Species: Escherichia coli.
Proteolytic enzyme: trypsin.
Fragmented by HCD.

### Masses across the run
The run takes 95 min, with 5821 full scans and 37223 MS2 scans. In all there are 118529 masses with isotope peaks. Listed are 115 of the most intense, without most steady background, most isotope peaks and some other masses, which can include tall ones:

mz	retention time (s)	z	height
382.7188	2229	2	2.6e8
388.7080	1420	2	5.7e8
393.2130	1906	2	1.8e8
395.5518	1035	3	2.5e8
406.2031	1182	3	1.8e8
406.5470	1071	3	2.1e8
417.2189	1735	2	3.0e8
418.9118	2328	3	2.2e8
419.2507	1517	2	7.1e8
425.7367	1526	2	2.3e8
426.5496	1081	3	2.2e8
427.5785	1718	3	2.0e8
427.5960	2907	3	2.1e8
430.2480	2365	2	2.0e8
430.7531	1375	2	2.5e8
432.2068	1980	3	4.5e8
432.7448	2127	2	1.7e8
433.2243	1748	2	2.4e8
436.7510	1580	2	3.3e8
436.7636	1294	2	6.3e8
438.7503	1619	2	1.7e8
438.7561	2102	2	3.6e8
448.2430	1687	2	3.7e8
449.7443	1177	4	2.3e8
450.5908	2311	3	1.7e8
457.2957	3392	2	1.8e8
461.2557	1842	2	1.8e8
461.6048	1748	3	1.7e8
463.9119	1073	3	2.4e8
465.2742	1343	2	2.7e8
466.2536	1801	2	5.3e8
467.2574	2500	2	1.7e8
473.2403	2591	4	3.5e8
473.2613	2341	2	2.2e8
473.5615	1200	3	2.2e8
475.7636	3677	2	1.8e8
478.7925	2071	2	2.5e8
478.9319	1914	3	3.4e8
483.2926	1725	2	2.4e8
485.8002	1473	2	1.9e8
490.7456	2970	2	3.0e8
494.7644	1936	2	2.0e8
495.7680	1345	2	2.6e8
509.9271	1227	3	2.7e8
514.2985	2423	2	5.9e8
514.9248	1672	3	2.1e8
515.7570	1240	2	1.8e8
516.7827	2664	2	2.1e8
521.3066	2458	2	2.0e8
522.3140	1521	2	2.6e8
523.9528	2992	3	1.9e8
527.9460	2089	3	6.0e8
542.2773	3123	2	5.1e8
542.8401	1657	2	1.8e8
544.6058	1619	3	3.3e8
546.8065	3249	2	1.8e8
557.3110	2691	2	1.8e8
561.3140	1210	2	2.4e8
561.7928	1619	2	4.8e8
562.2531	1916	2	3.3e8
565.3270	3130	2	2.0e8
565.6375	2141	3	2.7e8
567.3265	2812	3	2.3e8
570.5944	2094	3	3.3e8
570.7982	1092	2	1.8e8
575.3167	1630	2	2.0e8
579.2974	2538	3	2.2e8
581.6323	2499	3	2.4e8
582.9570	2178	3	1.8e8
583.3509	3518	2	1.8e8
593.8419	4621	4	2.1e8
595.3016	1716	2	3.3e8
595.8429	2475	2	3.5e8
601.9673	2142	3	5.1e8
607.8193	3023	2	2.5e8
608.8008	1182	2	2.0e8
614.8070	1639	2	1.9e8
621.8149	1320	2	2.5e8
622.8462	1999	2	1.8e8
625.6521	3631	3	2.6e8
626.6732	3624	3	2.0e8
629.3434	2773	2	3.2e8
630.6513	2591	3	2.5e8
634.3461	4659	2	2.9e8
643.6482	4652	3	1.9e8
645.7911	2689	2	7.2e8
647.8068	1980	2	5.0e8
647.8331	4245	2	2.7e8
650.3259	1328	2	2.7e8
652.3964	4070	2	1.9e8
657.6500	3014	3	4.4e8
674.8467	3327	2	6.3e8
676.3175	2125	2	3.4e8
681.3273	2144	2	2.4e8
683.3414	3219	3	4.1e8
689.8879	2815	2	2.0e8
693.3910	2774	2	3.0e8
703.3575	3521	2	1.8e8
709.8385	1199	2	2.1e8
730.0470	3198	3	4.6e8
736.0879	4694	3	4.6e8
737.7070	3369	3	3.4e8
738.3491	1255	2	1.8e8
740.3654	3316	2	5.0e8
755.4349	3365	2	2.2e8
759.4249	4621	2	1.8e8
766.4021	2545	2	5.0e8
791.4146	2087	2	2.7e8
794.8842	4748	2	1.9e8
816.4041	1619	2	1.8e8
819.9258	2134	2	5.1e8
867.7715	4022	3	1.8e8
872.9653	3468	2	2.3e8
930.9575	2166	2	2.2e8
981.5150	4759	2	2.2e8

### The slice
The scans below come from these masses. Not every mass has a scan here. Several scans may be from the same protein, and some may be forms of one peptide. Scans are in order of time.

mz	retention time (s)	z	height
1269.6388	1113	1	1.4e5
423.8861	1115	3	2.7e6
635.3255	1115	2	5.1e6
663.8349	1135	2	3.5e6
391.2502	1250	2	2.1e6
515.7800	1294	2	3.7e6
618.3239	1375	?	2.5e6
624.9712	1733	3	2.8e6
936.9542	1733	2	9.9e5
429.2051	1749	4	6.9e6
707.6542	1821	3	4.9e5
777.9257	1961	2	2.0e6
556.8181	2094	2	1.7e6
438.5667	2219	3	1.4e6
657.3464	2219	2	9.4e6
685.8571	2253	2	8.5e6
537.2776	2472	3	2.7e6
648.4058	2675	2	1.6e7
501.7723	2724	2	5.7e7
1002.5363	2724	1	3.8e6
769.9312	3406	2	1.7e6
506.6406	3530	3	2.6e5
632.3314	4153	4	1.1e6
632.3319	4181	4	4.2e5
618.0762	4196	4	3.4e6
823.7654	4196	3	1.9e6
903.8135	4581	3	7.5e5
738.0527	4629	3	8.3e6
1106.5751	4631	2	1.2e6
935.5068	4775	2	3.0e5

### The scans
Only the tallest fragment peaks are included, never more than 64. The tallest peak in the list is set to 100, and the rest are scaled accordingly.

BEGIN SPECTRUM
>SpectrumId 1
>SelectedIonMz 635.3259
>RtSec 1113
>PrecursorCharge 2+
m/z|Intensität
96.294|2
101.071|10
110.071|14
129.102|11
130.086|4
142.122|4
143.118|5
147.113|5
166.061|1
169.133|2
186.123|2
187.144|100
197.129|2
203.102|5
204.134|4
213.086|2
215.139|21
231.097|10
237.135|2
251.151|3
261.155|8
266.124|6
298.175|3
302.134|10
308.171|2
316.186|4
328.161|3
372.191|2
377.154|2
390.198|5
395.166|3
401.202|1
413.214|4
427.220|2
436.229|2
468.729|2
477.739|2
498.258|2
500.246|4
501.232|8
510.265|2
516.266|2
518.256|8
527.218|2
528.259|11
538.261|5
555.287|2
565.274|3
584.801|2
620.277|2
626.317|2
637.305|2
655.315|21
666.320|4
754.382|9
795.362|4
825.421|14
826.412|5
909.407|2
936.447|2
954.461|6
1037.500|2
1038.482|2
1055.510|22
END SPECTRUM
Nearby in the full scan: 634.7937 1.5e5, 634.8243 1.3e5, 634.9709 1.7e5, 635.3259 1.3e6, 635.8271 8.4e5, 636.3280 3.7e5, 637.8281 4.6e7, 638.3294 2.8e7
Potential peptides:
- TITEAVHQEGGK	almost certain
Identified fragments: imm(Q) 101.071, imm(H) 110.071, y(1)-H2O 129.102, y(1)-NH3 130.086, y(1) 147.113, y(2)-H2O 186.123, a(2) 187.144, b(2)-H2O 197.129, internal TE-CO 203.102, y(2) 204.134, internal TE-H2O 213.086, b(2) 215.139, internal TE 231.097, internal VH 237.135, y(3) 261.155, internal HQ 266.124, b(3)-H2O 298.175, internal TEA 302.134, internal AVH 308.171, b(3) 316.186, y(6)++ 328.161, y(4)-H2O 372.191, internal HQE-H2O 377.154, y(4) 390.198, internal HQE 395.166, internal TEAV 401.202, y(8)++ 413.214, b(4)-H2O 427.220, internal AVHQ 436.229, y(9)-H2O++ 468.729, y(9)++ 477.739, b(5)-H2O 498.258, y(5)-H2O 500.246, y(5)-NH3 501.232, b(5) 516.266, y(5) 518.256, y(10)++ 528.259, y(11)++ 584.801, prec-H2O++ 626.317, y(6)-H2O 637.305, y(6) 655.315, y(7) 754.382, y(8) 825.421, y(9)-H2O 936.447, y(9) 954.461, y(10)-H2O 1037.500, y(10)-NH3 1038.482, y(10) 1055.510

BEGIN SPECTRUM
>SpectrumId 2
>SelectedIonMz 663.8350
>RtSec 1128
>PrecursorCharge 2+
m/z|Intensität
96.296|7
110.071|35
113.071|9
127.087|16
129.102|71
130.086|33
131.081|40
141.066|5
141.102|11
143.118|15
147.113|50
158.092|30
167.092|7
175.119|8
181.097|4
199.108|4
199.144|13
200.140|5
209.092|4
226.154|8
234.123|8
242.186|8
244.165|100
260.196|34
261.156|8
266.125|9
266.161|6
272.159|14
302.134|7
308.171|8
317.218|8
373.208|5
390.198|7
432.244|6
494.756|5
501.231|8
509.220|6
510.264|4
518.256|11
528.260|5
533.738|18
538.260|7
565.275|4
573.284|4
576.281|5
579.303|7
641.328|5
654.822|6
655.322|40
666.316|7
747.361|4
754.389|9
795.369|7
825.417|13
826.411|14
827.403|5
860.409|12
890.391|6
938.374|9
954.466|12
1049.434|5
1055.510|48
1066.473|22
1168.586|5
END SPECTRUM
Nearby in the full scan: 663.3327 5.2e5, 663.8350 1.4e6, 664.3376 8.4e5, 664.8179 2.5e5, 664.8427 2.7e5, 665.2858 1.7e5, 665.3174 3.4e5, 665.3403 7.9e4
Against scan 1, the neutral mass is about 57.02 Da heavier. Shared peaks include scan 1's y(4), y(5), y(6), y(7), y(8), y(9), y(10) and y(10)++. Moved by the same mass: that scan's b(2) to 272.159, b(3) to 373.208, b(5) to 573.284.
Potential peptides:
- (cam)-TITEAVHQEGGK	more likely than not
Identified fragments: imm(H) 110.071, y(1)-H2O 129.102, y(1)-NH3 130.086, a(1) 131.081, y(1) 147.113, a(2) 244.165, y(3) 261.156, internal HQ 266.125, b(2) 272.159, internal TEA 302.134, internal AVH 308.171, b(3) 373.208, y(4) 390.198, y(5)-NH3 501.231, y(5) 518.256, y(10)++ 528.260, b(5) 573.284, y(11)-NH3++ 576.281, prec-H2O++ 654.822, y(6) 655.322, y(7) 754.389, y(8) 825.417, y(9) 954.466, y(10) 1055.510, y(11) 1168.586

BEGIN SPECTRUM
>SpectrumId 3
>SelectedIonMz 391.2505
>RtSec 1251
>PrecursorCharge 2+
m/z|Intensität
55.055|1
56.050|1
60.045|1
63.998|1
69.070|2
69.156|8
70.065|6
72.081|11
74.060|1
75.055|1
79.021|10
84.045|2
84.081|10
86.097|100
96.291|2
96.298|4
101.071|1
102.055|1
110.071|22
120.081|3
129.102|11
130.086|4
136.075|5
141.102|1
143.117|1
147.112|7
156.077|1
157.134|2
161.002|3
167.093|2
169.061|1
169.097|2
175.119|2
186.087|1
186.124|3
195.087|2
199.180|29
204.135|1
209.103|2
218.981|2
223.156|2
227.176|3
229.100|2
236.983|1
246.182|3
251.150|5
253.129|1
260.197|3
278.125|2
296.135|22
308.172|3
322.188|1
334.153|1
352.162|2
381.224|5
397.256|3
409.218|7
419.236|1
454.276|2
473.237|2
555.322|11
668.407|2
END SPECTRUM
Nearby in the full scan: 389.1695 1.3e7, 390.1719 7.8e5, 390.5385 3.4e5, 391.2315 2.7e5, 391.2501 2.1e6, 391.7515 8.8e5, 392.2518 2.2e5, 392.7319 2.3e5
Potential peptides:
- LITGHLK	almost certain
Identified fragments: imm(T) 74.060, imm(K-NH3) 84.081, imm(L/I) 86.097, imm(H) 110.071, y(1)-H2O 129.102, y(1)-NH3 130.086, y(1) 147.112, internal GH-CO 167.093, internal GH 195.087, a(2) 199.180, internal HL-CO 223.156, b(2) 227.176, internal HL 251.150, y(2) 260.197, internal TGH-H2O 278.125, internal TGH 296.135, internal GHL 308.172, y(3) 397.256, internal ITGH 409.218, y(4) 454.276, y(5) 555.322, y(6) 668.407

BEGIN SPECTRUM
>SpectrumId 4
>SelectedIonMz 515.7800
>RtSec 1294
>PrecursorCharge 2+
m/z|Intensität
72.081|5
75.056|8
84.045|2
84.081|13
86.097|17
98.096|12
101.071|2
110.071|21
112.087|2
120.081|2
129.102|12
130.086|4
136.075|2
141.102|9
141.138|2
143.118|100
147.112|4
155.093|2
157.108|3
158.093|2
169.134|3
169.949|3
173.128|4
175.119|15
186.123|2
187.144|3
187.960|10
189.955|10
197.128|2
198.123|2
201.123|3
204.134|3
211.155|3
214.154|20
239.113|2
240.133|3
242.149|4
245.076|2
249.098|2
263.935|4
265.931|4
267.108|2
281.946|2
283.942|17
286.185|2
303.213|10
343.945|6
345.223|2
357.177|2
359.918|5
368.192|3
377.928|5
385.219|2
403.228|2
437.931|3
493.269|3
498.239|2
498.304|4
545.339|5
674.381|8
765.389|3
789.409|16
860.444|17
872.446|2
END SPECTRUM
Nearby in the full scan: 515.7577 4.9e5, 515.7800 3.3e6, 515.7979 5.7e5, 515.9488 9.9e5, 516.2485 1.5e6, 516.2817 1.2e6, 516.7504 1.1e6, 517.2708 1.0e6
Potential peptides:
- (cam)-IADELEKR	highly likely
Identified fragments: imm(E-H2O) 84.045, imm(K-NH3) 84.081, imm(L/I) 86.097, imm(R-NH3) 112.087, a(1) 143.118, y(1)-H2O 157.108, y(1)-NH3 158.093, y(1) 175.119, a(2) 214.154, b(2) 242.149, internal DE 245.076, y(2)-NH3 286.185, y(2) 303.213, b(3) 357.177, y(4) 545.339, y(5) 674.381, y(6) 789.409, y(7) 860.444

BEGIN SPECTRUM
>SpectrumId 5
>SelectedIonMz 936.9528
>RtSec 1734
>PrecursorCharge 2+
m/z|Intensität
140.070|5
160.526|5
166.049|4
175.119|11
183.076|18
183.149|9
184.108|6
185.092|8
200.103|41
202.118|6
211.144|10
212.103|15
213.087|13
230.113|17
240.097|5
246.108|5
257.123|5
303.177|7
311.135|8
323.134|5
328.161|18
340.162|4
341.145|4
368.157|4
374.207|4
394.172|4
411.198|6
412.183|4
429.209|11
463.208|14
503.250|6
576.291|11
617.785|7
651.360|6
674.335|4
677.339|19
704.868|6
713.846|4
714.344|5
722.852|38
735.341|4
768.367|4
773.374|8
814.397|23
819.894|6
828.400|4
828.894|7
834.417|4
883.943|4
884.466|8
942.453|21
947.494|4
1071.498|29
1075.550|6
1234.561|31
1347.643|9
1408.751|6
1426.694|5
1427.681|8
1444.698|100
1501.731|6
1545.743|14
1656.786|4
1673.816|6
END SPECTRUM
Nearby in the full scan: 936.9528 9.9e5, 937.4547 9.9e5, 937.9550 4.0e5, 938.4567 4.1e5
Potential peptides:
- AQQTPLYEQHTLC(cam)GAR	almost certain
Identified fragments: y(1) 175.119, b(2)-NH3 183.076, internal PL-CO 183.149, b(2) 200.103, internal QT-CO 202.118, internal PL 211.144, internal QT-H2O 212.103, internal QT 230.113, internal QQ 257.123, y(3) 303.177, b(3)-NH3 311.135, b(3) 328.161, internal PLY 374.207, b(4)-H2O 411.198, b(4)-NH3 412.183, b(4) 429.209, y(4) 463.208, internal PLYE 503.250, y(5) 576.291, y(10)++ 617.785, y(6) 677.339, y(12)-H2O++ 713.846, y(12)-NH3++ 714.344, y(12)++ 722.852, internal PLYEQH 768.367, y(13)++ 773.374, y(7) 814.397, y(14)-H2O++ 828.400, y(14)-NH3++ 828.894, y(8) 942.453, y(9) 1071.498, y(10) 1234.561, y(11) 1347.643, y(12)-H2O 1426.694, y(12)-NH3 1427.681, y(12) 1444.698, y(13) 1545.743, y(14)-NH3 1656.786, y(14) 1673.816

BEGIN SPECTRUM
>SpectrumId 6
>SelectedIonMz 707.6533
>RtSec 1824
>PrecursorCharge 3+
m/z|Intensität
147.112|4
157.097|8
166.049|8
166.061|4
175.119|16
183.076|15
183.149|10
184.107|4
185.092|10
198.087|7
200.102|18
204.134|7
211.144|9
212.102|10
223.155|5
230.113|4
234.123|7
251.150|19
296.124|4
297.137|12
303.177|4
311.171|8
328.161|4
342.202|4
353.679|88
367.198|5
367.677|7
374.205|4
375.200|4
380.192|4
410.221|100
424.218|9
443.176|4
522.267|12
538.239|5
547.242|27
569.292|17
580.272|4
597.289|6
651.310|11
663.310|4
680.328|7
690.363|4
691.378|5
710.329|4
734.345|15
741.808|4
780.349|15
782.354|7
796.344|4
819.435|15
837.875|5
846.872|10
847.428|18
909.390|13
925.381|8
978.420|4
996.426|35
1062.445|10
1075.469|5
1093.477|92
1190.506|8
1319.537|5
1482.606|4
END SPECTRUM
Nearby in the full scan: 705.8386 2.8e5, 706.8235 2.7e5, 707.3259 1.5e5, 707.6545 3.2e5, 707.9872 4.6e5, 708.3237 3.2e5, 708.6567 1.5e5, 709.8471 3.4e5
Potential peptides:
- AQQTPLYEQHTLC(gsh)GAR	less likely
Identified fragments: y(1) 175.119, b(2)-NH3 183.076, b(2) 200.102, y(3) 303.177, b(3) 328.161, y(10)++ 741.808, y(12)-H2O++ 837.875, y(12)++ 846.872, y(6) 925.381, y(7) 1062.445, y(8) 1190.506, y(9) 1319.537, y(10) 1482.606

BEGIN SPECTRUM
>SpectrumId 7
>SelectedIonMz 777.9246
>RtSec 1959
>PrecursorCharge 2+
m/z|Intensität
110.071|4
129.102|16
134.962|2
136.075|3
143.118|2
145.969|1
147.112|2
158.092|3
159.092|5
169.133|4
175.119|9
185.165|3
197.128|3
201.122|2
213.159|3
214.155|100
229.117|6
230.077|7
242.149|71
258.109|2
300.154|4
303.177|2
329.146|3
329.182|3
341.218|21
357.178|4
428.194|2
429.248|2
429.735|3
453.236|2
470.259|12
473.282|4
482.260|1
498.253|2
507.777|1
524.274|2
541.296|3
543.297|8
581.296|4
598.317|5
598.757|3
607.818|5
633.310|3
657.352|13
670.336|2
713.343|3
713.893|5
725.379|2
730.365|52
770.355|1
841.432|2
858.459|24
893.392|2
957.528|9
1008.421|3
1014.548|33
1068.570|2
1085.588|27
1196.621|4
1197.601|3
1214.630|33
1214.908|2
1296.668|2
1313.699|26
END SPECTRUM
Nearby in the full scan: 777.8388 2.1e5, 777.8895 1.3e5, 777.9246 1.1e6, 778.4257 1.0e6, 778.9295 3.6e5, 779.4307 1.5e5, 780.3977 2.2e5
Potential peptides:
- (cam)-ALVEAGVKPC(cam)GLGAR	more likely than not
Identified fragments: y(1)-NH3 158.092, y(1) 175.119, internal LV-CO 185.165, internal VE-CO 201.122, internal LV 213.159, a(2) 214.155, internal VE 229.117, b(2) 242.149, internal EAG 258.109, internal VEA 300.154, y(3) 303.177, b(3) 341.218, internal VEAG 357.178, internal PC(cam)GL 428.194, y(8)++ 429.735, b(4) 470.259, y(5) 473.282, y(10)++ 507.777, b(5) 541.296, y(11)++ 543.297, b(6) 598.317, y(12)++ 607.818, y(6) 633.310, y(13)++ 657.352, y(7)-NH3 713.343, y(14)++ 713.893, y(7) 730.365, y(8)-NH3 841.432, y(8) 858.459, y(9) 957.528, y(10) 1014.548, y(11)-NH3 1068.570, y(11) 1085.588, y(12)-H2O 1196.621, y(12)-NH3 1197.601, y(12) 1214.630, y(13)-NH3 1296.668, y(13) 1313.699

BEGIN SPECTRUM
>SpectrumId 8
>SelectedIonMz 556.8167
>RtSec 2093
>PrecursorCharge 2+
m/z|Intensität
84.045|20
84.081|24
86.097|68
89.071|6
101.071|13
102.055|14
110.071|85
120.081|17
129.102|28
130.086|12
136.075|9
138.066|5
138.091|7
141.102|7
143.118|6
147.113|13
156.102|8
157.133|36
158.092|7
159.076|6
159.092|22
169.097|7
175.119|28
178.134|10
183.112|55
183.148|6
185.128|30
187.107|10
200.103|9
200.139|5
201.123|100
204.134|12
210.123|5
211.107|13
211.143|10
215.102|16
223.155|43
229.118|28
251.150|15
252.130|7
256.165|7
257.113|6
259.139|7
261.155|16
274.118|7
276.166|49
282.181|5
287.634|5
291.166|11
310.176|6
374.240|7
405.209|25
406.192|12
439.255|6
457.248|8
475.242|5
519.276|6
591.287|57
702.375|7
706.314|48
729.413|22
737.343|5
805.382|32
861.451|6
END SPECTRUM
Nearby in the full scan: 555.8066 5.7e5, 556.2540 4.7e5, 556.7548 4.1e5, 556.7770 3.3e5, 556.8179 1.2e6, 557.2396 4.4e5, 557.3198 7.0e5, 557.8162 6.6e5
Potential peptides:
- ALAQPLIDSGK	almost certain
Identified fragments: imm(Q-NH3) 84.045, imm(K-NH3) 84.081, imm(L/I) 86.097, imm(Q) 101.071, y(1)-H2O 129.102, y(1)-NH3 130.086, y(1) 147.113, a(2) 157.133, b(2) 185.128, y(2)-NH3 187.107, y(2) 204.134, b(3) 256.165, y(3) 291.166, y(4) 406.192, internal PLID 439.255, y(5) 519.276, y(7) 729.413

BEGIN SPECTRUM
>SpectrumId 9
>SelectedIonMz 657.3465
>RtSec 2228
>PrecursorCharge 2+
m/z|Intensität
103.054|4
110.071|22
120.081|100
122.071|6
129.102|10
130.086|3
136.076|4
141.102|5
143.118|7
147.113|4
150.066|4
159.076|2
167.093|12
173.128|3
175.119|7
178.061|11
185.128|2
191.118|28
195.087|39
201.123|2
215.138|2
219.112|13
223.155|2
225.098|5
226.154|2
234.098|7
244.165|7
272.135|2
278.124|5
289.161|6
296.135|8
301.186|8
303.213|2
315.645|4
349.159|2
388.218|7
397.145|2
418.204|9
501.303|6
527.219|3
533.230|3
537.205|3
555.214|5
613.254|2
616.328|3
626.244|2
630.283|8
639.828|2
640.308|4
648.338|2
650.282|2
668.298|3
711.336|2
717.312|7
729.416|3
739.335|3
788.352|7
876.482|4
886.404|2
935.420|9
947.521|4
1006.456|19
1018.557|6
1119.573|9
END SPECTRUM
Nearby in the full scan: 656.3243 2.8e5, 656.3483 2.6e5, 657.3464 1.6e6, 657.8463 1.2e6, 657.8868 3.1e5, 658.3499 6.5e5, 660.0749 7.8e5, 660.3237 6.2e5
Potential peptides:
- GHTAAFIDLSGPK	almost certain
Identified fragments: imm(H) 110.071, imm(F) 120.081, y(1)-H2O 129.102, y(1)-NH3 130.086, y(1) 147.113, a(2) 167.093, internal LS-CO 173.128, internal AF-CO 191.118, b(2) 195.087, internal LS 201.123, internal AF 219.112, y(2)-H2O 226.154, y(2) 244.165, b(3)-H2O 278.124, b(3) 296.135, y(3) 301.186, b(4)-H2O 349.159, y(4) 388.218, y(5) 501.303, y(6) 616.328, prec-H2O++ 648.338, y(7) 729.416, y(8) 876.482, y(9) 947.521, y(10) 1018.557

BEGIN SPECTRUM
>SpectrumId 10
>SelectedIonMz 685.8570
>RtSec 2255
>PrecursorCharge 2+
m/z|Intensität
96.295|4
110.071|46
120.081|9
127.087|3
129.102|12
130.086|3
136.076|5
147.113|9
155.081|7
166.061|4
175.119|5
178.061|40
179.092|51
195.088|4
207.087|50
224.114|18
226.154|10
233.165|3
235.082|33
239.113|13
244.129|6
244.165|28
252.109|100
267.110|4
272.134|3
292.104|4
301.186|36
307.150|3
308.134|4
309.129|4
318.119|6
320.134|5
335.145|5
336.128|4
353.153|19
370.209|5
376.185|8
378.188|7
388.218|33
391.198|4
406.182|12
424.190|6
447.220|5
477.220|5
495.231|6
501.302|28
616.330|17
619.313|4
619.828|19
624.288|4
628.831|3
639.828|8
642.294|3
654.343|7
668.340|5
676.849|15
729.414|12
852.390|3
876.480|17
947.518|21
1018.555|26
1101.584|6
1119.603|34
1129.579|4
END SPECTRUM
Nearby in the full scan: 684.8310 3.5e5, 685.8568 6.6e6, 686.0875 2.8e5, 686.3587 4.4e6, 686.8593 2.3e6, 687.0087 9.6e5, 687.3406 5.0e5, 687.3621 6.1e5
Compared with scan 9, this peptide measures about 57.02 Da heavier. Shared peaks include that scan's y(3), y(4), y(5), y(6), y(7), y(8), y(9) and y(10). Shifted by that mass: that scan's b(2) to 252.109, b(3) to 353.153.
Potential peptides:
- (cam)-GHTAAFIDLSGPK	more likely than not
- GH(cam)TAAFIDLSGPK	less likely
Same sequence; the site is what is uncertain.
Identified fragments (best match): imm(H) 110.071, imm(F) 120.081, internal GP-CO 127.087, y(1)-H2O 129.102, y(1)-NH3 130.086, y(1) 147.113, internal GP 155.081, a(2) 224.114, y(2)-H2O 226.154, internal HT 239.113, internal TAA 244.129, y(2) 244.165, b(2) 252.109, y(3) 301.186, b(3)-H2O 335.145, b(3) 353.153, y(4)-H2O 370.209, internal FID 376.185, y(4) 388.218, internal TAAF 391.198, b(4)-H2O 406.182, b(4) 424.190, internal AFID 447.220, b(5)-H2O 477.220, b(5) 495.231, y(5) 501.302, y(6) 616.330, y(12)-H2O++ 619.828, b(6)-H2O 624.288, y(12)++ 628.831, b(6) 642.294, prec-H2O++ 676.849, y(7) 729.414, b(8)-H2O 852.390, y(8) 876.480, y(9) 947.518, y(10) 1018.555, y(11)-H2O 1101.584, y(11) 1119.603

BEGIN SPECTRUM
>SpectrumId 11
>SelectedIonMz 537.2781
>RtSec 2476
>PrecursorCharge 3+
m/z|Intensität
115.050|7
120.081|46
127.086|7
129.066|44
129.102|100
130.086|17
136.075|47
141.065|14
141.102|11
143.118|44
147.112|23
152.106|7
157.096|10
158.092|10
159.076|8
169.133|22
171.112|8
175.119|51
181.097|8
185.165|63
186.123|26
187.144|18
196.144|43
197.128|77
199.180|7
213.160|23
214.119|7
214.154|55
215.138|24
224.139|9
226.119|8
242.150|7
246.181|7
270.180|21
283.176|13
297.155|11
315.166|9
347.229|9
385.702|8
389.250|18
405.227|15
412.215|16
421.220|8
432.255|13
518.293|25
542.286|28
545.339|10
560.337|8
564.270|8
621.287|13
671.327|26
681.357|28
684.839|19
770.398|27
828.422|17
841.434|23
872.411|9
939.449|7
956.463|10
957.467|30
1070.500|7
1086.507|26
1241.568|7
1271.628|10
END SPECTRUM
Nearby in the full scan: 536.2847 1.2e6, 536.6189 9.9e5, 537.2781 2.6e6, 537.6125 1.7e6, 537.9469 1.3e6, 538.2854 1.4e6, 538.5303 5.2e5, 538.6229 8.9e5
Potential peptides:
- QIPGKEEFYETLR	almost certain
Identified fragments: imm(F) 120.081, imm(Y) 136.075, y(1)-NH3 158.092, y(1) 175.119, y(3)-H2O++ 186.123, a(2) 214.154, b(2)-H2O 224.139, b(2) 242.150, internal PGK 283.176, internal GKE-H2O 297.155, internal GKE 315.166, y(3) 389.250, internal PGKE 412.215, y(4) 518.293, y(5) 681.357, y(11)++ 684.839, y(6) 828.422, y(7)-H2O 939.449, y(7) 957.467, y(8) 1086.507, y(10) 1271.628

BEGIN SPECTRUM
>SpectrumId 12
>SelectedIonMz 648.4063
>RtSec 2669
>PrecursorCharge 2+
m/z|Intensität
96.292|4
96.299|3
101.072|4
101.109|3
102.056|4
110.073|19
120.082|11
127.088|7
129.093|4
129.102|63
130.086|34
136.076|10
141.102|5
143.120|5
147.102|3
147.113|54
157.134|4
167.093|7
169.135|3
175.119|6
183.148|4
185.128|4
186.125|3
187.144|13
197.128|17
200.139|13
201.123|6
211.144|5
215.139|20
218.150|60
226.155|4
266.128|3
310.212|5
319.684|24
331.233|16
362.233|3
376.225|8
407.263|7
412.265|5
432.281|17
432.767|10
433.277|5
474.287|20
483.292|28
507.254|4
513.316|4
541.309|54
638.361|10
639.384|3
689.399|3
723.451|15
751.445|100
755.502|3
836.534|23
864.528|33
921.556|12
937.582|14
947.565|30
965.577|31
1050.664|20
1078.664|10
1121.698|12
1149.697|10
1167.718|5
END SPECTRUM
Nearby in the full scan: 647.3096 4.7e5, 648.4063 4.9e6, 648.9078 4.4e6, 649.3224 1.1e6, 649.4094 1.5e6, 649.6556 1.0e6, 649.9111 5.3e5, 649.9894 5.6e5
Potential peptides:
- (cam)-RVVEPLITLAK	about even
Identified fragments: imm(E) 102.056, y(1)-H2O 129.102, y(1)-NH3 130.086, y(1) 147.113, internal LA-CO 157.134, internal PL-CO 183.148, internal LA 185.128, internal IT-CO 187.144, internal IT-H2O 197.128, y(2)-H2O 200.139, y(2)-NH3 201.123, internal PL 211.144, internal IT 215.139, y(2) 218.150, b(5)++ 319.684, y(3) 331.233, b(6)++ 376.225, b(3) 412.265, y(4) 432.281, b(7)++ 432.767, b(8)-H2O++ 474.287, b(8)++ 483.292, a(4) 513.316, b(4) 541.309, b(5) 638.361, a(6) 723.451, b(6) 751.445, y(7) 755.502, a(7) 836.534, b(7) 864.528, a(8) 937.582, b(8)-H2O 947.565, b(8) 965.577, a(9) 1050.664, b(9) 1078.664, a(10) 1121.698, b(10) 1149.697

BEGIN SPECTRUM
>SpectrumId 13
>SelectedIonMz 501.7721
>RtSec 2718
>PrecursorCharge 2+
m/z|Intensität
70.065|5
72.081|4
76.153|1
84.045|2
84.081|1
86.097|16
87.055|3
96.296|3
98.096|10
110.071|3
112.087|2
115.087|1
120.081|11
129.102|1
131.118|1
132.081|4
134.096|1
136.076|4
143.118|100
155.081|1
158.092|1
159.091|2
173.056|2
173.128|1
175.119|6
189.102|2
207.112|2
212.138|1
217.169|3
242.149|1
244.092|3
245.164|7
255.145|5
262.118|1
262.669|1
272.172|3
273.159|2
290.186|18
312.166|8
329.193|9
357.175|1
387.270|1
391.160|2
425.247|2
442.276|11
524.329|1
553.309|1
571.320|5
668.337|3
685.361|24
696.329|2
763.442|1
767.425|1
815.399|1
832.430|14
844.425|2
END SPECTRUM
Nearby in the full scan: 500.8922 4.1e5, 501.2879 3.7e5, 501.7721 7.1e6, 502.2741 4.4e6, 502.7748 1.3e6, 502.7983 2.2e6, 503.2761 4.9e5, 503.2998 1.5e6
Potential peptides:
- (cam)-LFNELGPR	highly likely
Identified fragments: imm(P) 70.065, imm(E-H2O) 84.045, imm(L/I) 86.097, imm(N) 87.055, imm(R-NH3) 112.087, imm(F) 120.081, a(1) 143.118, internal GP 155.081, y(1)-NH3 158.092, y(1) 175.119, internal NE 244.092, y(2)-NH3 255.145, internal FN 262.118, y(2) 272.172, a(2) 290.186, y(3)-NH3 312.166, y(3) 329.193, internal NEL 357.175, internal FNE 391.160, y(4)-NH3 425.247, y(4) 442.276, y(5)-H2O 553.309, y(5) 571.320, y(6)-NH3 668.337, y(6) 685.361, y(7)-NH3 815.399, y(7) 832.430

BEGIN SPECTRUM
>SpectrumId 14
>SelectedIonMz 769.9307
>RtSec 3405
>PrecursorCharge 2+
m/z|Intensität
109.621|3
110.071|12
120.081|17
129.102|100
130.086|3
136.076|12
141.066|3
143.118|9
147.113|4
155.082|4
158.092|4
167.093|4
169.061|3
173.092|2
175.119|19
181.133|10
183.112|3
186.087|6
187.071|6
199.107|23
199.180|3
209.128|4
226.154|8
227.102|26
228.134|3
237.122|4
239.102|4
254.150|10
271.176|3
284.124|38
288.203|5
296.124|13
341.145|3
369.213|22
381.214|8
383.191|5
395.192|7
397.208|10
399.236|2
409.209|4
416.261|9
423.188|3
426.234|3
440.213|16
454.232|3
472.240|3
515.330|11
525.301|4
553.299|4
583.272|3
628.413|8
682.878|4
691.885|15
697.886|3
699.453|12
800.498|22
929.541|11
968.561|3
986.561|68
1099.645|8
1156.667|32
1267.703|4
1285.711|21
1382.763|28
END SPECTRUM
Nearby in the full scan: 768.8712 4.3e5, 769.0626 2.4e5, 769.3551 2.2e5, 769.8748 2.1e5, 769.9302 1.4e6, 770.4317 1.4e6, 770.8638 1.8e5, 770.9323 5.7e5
Potential peptides:
- (cam)-VPEGIGETAIVQIR	more likely than not
Identified fragments: a(1) 129.102, internal TA-H2O 155.082, y(1)-NH3 158.092, internal EG-H2O 169.061, internal TA 173.092, y(1) 175.119, internal EG 187.071, internal PE-CO 199.107, a(2) 226.154, internal PE 227.102, internal VQ 228.134, b(2) 254.150, y(2)-NH3 271.176, internal PEG 284.124, y(2) 288.203, b(3) 383.191, internal PEGI 397.208, y(3)-NH3 399.236, y(3) 416.261, b(4) 440.213, internal PEGIG 454.232, y(4) 515.330, a(5) 525.301, b(5) 553.299, internal PEGIGE 583.272, y(5) 628.413, y(13)-H2O++ 682.878, y(13)++ 691.885, y(6) 699.453, y(7) 800.498, y(8) 929.541, y(9)-H2O 968.561, y(9) 986.561, y(10) 1099.645, y(11) 1156.667, y(12)-H2O 1267.703, y(12) 1285.711, y(13) 1382.763

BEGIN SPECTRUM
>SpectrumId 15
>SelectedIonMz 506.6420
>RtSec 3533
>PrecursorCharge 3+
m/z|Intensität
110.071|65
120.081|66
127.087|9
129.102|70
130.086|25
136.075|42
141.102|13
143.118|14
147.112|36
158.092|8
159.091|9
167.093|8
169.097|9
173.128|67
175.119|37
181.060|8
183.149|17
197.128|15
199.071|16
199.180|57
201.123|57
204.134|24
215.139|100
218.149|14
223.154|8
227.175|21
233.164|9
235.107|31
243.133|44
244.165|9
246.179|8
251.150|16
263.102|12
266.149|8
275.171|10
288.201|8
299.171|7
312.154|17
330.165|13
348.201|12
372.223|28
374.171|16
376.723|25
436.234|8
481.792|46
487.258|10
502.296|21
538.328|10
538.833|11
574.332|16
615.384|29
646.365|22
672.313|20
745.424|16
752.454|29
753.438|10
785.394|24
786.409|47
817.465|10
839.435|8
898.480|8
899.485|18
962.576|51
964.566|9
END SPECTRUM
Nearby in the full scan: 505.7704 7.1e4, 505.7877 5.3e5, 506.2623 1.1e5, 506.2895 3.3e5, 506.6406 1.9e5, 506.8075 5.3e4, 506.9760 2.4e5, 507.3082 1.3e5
Potential peptides:
- LESLLPLHLGQVAK	almost certain
Identified fragments: imm(H) 110.071, y(1)-H2O 129.102, y(1)-NH3 130.086, y(1) 147.112, y(2)-NH3 201.123, a(2) 215.139, y(2) 218.149, b(2) 243.133, internal LGQ 299.171, b(3)-H2O 312.154, b(3) 330.165, internal PLH 348.201, y(7)++ 376.723, y(9)++ 481.792, y(5) 502.296, y(10)++ 538.328, y(10)++ isotope 538.833, y(6) 615.384, internal PLHLGQ 646.365, y(9) 962.576

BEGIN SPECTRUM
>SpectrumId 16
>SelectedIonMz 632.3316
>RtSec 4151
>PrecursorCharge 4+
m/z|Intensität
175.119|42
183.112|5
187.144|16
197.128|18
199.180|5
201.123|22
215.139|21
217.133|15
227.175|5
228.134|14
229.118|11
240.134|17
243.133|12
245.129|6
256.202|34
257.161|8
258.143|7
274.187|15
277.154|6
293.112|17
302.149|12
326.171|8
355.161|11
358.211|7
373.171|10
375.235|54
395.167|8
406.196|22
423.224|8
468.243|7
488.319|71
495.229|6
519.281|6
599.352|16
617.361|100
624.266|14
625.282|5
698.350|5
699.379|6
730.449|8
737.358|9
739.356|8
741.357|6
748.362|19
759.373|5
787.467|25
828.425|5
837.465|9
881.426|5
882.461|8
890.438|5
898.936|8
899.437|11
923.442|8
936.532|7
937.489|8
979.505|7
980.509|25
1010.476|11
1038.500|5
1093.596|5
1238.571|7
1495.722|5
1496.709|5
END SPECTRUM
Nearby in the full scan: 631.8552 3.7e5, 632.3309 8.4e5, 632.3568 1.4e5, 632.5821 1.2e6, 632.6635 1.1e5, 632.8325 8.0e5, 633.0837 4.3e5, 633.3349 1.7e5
Potential peptides:
- EKDLSWITQH(cam)AEPFGIEITVR	about even
- EKDLSWITQHAE(cam)PFGIEITVR	less likely
Same sequence; the site is what is uncertain.
Identified fragments (best match): y(1) 175.119, internal LS-H2O 183.112, internal IT-CO 187.144, internal IT-H2O 197.128, internal LS 201.123, internal IT 215.139, internal PF-CO 217.133, internal DL 229.118, b(2)-H2O 240.134, internal IE 243.133, internal PF 245.129, y(2)-NH3 257.161, b(2) 258.143, y(2) 274.187, internal PFG 302.149, b(3)-H2O 355.161, y(3)-NH3 358.211, b(3) 373.171, y(3) 375.235, internal H(cam)AE 395.167, b(4)-H2O 468.243, y(4) 488.319, internal TQH(cam)A 495.229, y(5)-H2O 599.352, y(5) 617.361, y(6) 730.449, b(12)-H2O++ 739.356, b(6)-H2O 741.357, b(12)++ 748.362, b(6) 759.373, y(7) 787.467, b(15)++ 898.936, b(15)++ isotope 899.437, b(12) 1495.722

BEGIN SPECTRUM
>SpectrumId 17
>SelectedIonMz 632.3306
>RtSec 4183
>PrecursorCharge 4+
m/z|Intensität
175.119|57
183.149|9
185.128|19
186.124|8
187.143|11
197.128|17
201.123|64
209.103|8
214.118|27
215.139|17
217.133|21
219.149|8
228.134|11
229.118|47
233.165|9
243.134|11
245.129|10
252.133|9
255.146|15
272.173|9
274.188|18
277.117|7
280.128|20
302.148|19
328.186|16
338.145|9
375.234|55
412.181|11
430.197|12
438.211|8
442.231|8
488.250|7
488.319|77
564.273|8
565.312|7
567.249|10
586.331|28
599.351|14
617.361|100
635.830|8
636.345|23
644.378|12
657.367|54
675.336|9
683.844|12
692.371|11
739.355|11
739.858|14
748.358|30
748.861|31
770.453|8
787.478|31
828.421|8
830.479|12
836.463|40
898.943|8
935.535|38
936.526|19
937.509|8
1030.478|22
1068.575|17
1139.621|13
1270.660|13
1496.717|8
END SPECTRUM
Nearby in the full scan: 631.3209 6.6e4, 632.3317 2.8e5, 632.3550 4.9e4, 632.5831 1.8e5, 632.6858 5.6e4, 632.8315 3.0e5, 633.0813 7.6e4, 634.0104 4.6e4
Potential peptides:
- (cam)-EKDLSWITQHAEPFGIEITVR	about even
- EK(cam)DLSWITQHAEPFGIEITVR	less likely
- E(cam)KDLSWITQHAEPFGIEITVR	less likely
Same sequence; the site is what is uncertain.
Identified fragments (best match): y(1) 175.119, y(2) 274.188, internal PFG 302.148, internal HAE 338.145, y(3) 375.234, b(3)-H2O 412.181, b(3) 430.197, internal TQHA 438.211, internal SWIT 488.250, y(4) 488.319, y(5)-H2O 599.351, y(5) 617.361, b(11)-NH3++ 675.336, b(11)++ 683.844, b(12)-H2O++ 739.355, b(12)-NH3++ 739.858, b(12)++ 748.358, b(12)++ isotope 748.861, y(7)-NH3 770.453, y(7) 787.478, b(15)++ 898.943

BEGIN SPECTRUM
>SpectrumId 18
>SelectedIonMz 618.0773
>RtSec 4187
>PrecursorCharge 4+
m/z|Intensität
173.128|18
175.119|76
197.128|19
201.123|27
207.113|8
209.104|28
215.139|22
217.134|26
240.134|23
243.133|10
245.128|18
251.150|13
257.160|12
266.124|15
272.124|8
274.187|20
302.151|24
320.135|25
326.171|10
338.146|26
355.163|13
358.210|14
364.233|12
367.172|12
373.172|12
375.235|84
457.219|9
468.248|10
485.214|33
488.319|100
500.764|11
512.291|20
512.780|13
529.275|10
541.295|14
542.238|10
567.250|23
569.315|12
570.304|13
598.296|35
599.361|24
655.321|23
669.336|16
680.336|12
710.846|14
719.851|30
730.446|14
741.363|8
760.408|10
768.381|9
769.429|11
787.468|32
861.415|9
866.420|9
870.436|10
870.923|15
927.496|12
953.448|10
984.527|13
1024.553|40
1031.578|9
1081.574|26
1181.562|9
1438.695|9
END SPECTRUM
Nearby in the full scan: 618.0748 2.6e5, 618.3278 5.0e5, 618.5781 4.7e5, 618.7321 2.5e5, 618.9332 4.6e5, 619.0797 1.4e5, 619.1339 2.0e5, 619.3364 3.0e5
Potential peptides:
- EKDLSWITQHAEPFGIEITVR	almost certain
Identified fragments: internal LS-CO 173.128, y(1) 175.119, internal IT-H2O 197.128, internal LS 201.123, internal HA 209.104, internal IT 215.139, internal PF-CO 217.134, b(2)-H2O 240.134, internal IE 243.133, internal PF 245.128, y(2)-NH3 257.160, internal QH 266.124, y(2) 274.187, internal PFG 302.151, internal HAE-H2O 320.135, internal HAE 338.146, b(3)-H2O 355.163, y(3)-NH3 358.210, internal TQH 367.172, b(3) 373.172, y(3) 375.235, b(4)-H2O 468.248, y(4) 488.319, internal WITQ 529.275, b(12)-H2O++ 710.846, b(12)++ 719.851, y(6) 730.446, b(6)-H2O 741.363, b(13)++ 768.381, y(7) 787.468, b(15)-H2O++ 861.415, b(12) 1438.695

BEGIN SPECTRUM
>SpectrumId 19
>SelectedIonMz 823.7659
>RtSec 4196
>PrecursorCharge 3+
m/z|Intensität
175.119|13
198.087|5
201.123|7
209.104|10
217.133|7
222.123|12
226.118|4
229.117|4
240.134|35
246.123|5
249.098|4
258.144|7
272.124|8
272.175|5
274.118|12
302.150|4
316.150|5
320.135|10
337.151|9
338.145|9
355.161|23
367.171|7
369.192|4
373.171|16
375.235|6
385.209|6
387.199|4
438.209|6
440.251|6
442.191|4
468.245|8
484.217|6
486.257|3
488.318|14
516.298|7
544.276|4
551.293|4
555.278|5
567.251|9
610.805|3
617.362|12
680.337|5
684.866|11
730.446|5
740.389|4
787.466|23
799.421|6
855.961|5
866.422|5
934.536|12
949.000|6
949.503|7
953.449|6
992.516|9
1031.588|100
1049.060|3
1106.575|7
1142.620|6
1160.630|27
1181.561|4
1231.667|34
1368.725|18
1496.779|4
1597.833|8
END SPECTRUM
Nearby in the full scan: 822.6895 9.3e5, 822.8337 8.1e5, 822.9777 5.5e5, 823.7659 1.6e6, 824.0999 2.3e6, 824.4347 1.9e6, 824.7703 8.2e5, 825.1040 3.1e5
Same neutral mass as scan 18, in a different charge state and at about the same time. The peaks in common include that scan's b(3), y(1), y(3), y(4), y(6) and y(7).
Potential peptides:
- EKDLSWITQHAEPFGIEITVR	almost certain
Identified fragments: y(1) 175.119, internal LS 201.123, internal HA 209.104, internal DL 229.117, b(2)-H2O 240.134, internal SW-CO 246.123, b(2) 258.144, internal SW 274.118, internal PFG 302.150, internal DLS 316.150, internal HAE-H2O 320.135, internal HAE 338.145, b(3)-H2O 355.161, internal TQH 367.171, b(3) 373.171, y(3) 375.235, internal TQHA 438.209, b(4)-H2O 468.245, b(4) 486.257, y(4) 488.318, y(9)++ 516.298, internal PFGIE 544.276, b(5)-H2O 555.278, b(10)-H2O++ 610.805, y(5) 617.362, y(12)++ 684.866, y(6) 730.446, y(13)-NH3++ 740.389, y(7) 787.466, y(14)++ 799.421, y(15)++ 855.961, y(8) 934.536, y(16)++ 949.000, y(16)++ isotope 949.503, y(17)++ 992.516, y(9) 1031.588, y(18)++ 1049.060, y(19)++ 1106.575, y(10)-H2O 1142.620, y(10) 1160.630, y(11) 1231.667, y(12) 1368.725, y(13) 1496.779, y(14) 1597.833

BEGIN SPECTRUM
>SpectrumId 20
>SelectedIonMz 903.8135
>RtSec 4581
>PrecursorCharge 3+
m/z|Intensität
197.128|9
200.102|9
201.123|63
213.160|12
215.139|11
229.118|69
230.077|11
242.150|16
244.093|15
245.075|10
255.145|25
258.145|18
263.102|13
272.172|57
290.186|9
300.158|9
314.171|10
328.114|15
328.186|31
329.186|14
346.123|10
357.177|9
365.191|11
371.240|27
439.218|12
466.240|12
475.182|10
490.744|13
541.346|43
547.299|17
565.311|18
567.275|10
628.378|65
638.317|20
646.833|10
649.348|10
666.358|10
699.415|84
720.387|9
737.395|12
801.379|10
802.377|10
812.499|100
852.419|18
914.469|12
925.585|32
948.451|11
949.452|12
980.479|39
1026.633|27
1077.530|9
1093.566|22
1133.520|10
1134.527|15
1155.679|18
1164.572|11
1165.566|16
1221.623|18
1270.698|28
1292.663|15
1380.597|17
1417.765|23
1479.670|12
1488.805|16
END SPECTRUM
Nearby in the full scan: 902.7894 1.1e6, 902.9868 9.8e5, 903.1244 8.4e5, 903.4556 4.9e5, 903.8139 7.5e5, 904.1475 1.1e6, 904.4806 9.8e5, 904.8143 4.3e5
Potential peptides:
- LNHTVTADQLQAFDETILASGIVPR	almost certain
Identified fragments: internal VP 197.128, internal QA 200.102, internal TV 201.123, internal IV 213.160, internal TI 215.139, internal QL 242.150, internal DQ 244.093, internal DE 245.075, y(2)-NH3 255.145, internal SGI 258.145, internal FD 263.102, y(2) 272.172, internal DET-H2O 328.114, internal DET 346.123, internal DQL 357.177, b(3) 365.191, y(3) 371.240, b(4) 466.240, b(9)++ 490.744, y(5) 541.346, b(5)-H2O 547.299, b(5) 565.311, y(6) 628.378, b(12)-NH3++ 638.317, b(12)++ 646.833, b(6) 666.358, y(7) 699.415, b(7) 737.395, y(8) 812.499, b(8) 852.419, y(9) 925.585, b(9) 980.479, y(10) 1026.633, b(10) 1093.566, y(11) 1155.679, b(11) 1221.623, y(12) 1270.698, b(12) 1292.663, y(13) 1417.765, y(14) 1488.805
Looks chimeric with: DLVVDMGQFYAQYEK, 2+, precursor 903.42. Ions: b(2) 229.118, b(3) 328.186, y(3) 439.218, y(4) 567.275, y(6) 801.379, y(7) 948.451, y(9) 1133.520

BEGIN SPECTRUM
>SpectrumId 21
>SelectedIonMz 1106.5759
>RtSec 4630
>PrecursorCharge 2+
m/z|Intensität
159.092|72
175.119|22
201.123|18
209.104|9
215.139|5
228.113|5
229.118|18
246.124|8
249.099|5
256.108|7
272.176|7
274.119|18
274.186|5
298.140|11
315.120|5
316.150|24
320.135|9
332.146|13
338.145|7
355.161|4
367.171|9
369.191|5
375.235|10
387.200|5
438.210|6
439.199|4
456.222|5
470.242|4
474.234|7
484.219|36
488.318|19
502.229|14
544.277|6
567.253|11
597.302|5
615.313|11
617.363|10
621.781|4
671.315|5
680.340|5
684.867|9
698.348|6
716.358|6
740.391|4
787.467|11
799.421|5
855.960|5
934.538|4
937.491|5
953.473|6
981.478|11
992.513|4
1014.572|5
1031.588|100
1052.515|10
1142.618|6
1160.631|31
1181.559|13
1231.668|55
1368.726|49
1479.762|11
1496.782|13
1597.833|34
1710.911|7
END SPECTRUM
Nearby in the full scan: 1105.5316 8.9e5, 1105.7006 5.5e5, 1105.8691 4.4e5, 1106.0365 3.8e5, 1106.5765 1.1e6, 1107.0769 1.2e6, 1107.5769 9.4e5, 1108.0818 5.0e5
Against scan 19, the neutral mass is about 257.14 Da lighter. Recurring here: scan 19's y(11), y(12), y(12)++, y(13), y(14), y(14)++, y(15)++ and y(17)++. Moved by the same mass: that scan's b(4) to 229.118 (b(2) here).
Potential peptides:
- DLSWITQHAEPFGIEITVR	almost certain
Identified fragments: imm(W) 159.092, y(1) 175.119, a(2) 201.123, internal HA 209.104, internal IT 215.139, b(2) 229.118, internal SW-CO 246.124, internal SW-H2O 256.108, internal SW 274.119, y(2) 274.186, b(3)-H2O 298.140, b(3) 316.150, internal HAE-H2O 320.135, internal HAE 338.145, internal TQH 367.171, internal LSW-H2O 369.191, y(3) 375.235, internal LSW 387.200, internal TQHA 438.210, a(4) 474.234, b(4)-H2O 484.219, y(4) 488.318, b(4) 502.229, internal PFGIE 544.277, b(5)-H2O 597.302, b(5) 615.313, y(5) 617.363, y(12)++ 684.867, b(6)-H2O 698.348, b(6) 716.358, y(7) 787.467, y(14)++ 799.421, y(15)++ 855.960, y(8) 934.538, b(8) 981.478, y(17)++ 992.513, y(9) 1031.588, b(9) 1052.515, y(10)-H2O 1142.618, y(10) 1160.631, b(10) 1181.559, y(11) 1231.668, y(12) 1368.726, y(13)-NH3 1479.762, y(13) 1496.782, y(14) 1597.833, y(15) 1710.911

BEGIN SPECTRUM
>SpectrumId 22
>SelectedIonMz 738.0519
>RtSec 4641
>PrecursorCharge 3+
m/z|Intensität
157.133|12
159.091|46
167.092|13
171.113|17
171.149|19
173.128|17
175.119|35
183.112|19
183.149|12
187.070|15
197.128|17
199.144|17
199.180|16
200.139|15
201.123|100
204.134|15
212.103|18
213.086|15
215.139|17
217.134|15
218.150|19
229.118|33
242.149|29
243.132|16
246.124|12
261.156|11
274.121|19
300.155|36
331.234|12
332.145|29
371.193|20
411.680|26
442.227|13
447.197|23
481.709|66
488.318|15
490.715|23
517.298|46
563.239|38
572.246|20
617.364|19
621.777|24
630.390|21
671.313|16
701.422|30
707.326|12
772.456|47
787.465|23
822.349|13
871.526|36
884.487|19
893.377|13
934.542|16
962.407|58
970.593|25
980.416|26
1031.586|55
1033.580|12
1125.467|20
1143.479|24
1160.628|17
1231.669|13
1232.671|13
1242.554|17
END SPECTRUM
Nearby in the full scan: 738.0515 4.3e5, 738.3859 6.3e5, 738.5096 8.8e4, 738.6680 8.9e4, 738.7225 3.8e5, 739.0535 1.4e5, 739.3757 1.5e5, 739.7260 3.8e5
The same neutral mass as scan 21, in a different charge state and at about the same time. Shared peaks include that scan's y(1), y(4), y(5), y(7), y(8), y(9), y(10) and y(11).
Potential peptides:
- DLSWITQHAEPFGIEITVR	almost certain
Identified fragments: imm(W) 159.091, y(1) 175.119, a(2) 201.123, b(2) 229.118, internal GIE 300.155, y(4) 488.318, y(5) 617.364, y(7) 787.465, y(8) 934.542, y(9) 1031.586, y(10) 1160.628, y(11) 1231.669, y(11) isotope 1232.671

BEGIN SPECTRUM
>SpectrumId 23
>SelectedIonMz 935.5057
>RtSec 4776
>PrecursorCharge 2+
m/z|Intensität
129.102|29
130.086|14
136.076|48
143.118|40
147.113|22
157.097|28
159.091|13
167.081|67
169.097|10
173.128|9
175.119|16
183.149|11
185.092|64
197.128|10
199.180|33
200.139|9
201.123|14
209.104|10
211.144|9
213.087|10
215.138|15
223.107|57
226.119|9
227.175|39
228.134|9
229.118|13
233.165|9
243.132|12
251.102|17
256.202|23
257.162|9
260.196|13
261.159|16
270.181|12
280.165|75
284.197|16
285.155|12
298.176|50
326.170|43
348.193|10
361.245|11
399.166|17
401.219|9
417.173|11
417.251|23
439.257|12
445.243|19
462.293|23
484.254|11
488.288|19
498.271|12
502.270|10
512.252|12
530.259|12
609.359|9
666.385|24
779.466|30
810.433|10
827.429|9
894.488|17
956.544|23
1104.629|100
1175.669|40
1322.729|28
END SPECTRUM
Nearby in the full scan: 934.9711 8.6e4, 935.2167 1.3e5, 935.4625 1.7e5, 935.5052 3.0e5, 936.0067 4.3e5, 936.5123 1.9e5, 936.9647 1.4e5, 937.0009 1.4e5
Potential peptides:
- SYPSLFAPLDLGFTTLK	almost certain
Identified fragments: y(1)-H2O 129.102, y(1)-NH3 130.086, imm(Y) 136.076, y(1) 147.113, a(2) 223.107, b(2) 251.102, y(2) 260.196, internal PSL-H2O 280.165, internal PSL 298.176, internal PLD 326.170, internal SLF 348.193, y(3) 361.245, b(4)-H2O 417.173, internal PLDL 439.257, internal PSLF 445.243, y(4) 462.293, b(5)-H2O 530.259, y(5) 609.359, y(6) 666.385, y(7) 779.466, y(8) 894.488, y(10) 1104.629, y(11) 1175.669, y(12) 1322.729

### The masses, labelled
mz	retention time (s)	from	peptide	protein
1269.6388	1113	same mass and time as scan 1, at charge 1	TITEAVHQEGGK	fadH
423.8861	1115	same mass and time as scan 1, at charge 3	TITEAVHQEGGK	fadH
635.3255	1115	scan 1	TITEAVHQEGGK	fadH
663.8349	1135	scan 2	(cam)-TITEAVHQEGGK (uncertain)	fadH, if the peptide is right
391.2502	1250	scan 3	LITGHLK	cysG
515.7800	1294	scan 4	(cam)-IADELEKR	mprA
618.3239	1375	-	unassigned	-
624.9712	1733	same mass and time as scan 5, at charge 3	AQQTPLYEQHTLC(cam)GAR	gcvT
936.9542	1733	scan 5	AQQTPLYEQHTLC(cam)GAR	gcvT
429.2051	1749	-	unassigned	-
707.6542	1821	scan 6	AQQTPLYEQHTLC(gsh)GAR (only a guess)	gcvT, if the peptide is right
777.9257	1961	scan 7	(cam)-ALVEAGVKPC(cam)GLGAR (uncertain)	gcvT, if the peptide is right
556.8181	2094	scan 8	ALAQPLIDSGK	fadH
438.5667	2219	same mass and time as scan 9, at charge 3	GHTAAFIDLSGPK	dcd
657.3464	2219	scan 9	GHTAAFIDLSGPK	dcd
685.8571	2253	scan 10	(cam)-GHTAAFIDLSGPK (site uncertain)	dcd
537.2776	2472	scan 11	QIPGKEEFYETLR	fadH
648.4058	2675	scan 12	(cam)-RVVEPLITLAK (only a guess)	rplQ, if the peptide is right
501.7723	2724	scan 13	(cam)-LFNELGPR	rplQ
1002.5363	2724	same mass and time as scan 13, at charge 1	(cam)-LFNELGPR	rplQ
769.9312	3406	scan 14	(cam)-VPEGIGETAIVQIR (uncertain)	gcvT, if the peptide is right
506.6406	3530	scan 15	LESLLPLHLGQVAK	cysG
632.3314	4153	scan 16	EKDLSWITQH(cam)AEPFGIEITVR (uncertain)	gcvT, if the peptide is right
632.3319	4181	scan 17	(cam)-EKDLSWITQHAEPFGIEITVR (uncertain)	gcvT, if the peptide is right
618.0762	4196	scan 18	EKDLSWITQHAEPFGIEITVR	gcvT
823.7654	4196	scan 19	EKDLSWITQHAEPFGIEITVR	gcvT
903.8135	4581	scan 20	LNHTVTADQLQAFDETILASGIVPR	fadH
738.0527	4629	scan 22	DLSWITQHAEPFGIEITVR	gcvT
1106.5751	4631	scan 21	DLSWITQHAEPFGIEITVR	gcvT
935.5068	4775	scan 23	SYPSLFAPLDLGFTTLK	fadH

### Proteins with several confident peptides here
- Scans 1, 8, 11, 20 and 23: 5 peptides of 2,4-dienoyl-CoA reductase [(2E)-enoyl-CoA-producing] (fadH, P42593). These scans cover residues 2-18, 86-97, 418-430, 445-469 and 632-642 of its 672 residues. Scan 2 may belong here too.
- Scans 3 and 15: 2 peptides of Siroheme synthase (cysG, P0AEA9). These scans cover residues 143-156 and 355-361 of its 457 residues.
- Scans 5, 18, 19, 21 and 22: 3 peptides of Aminomethyltransferase (gcvT, P27248). These scans cover residues 2-17 and 119-139 of its 364 residues. Scans 6, 7, 14, 16 and 17 may belong here too.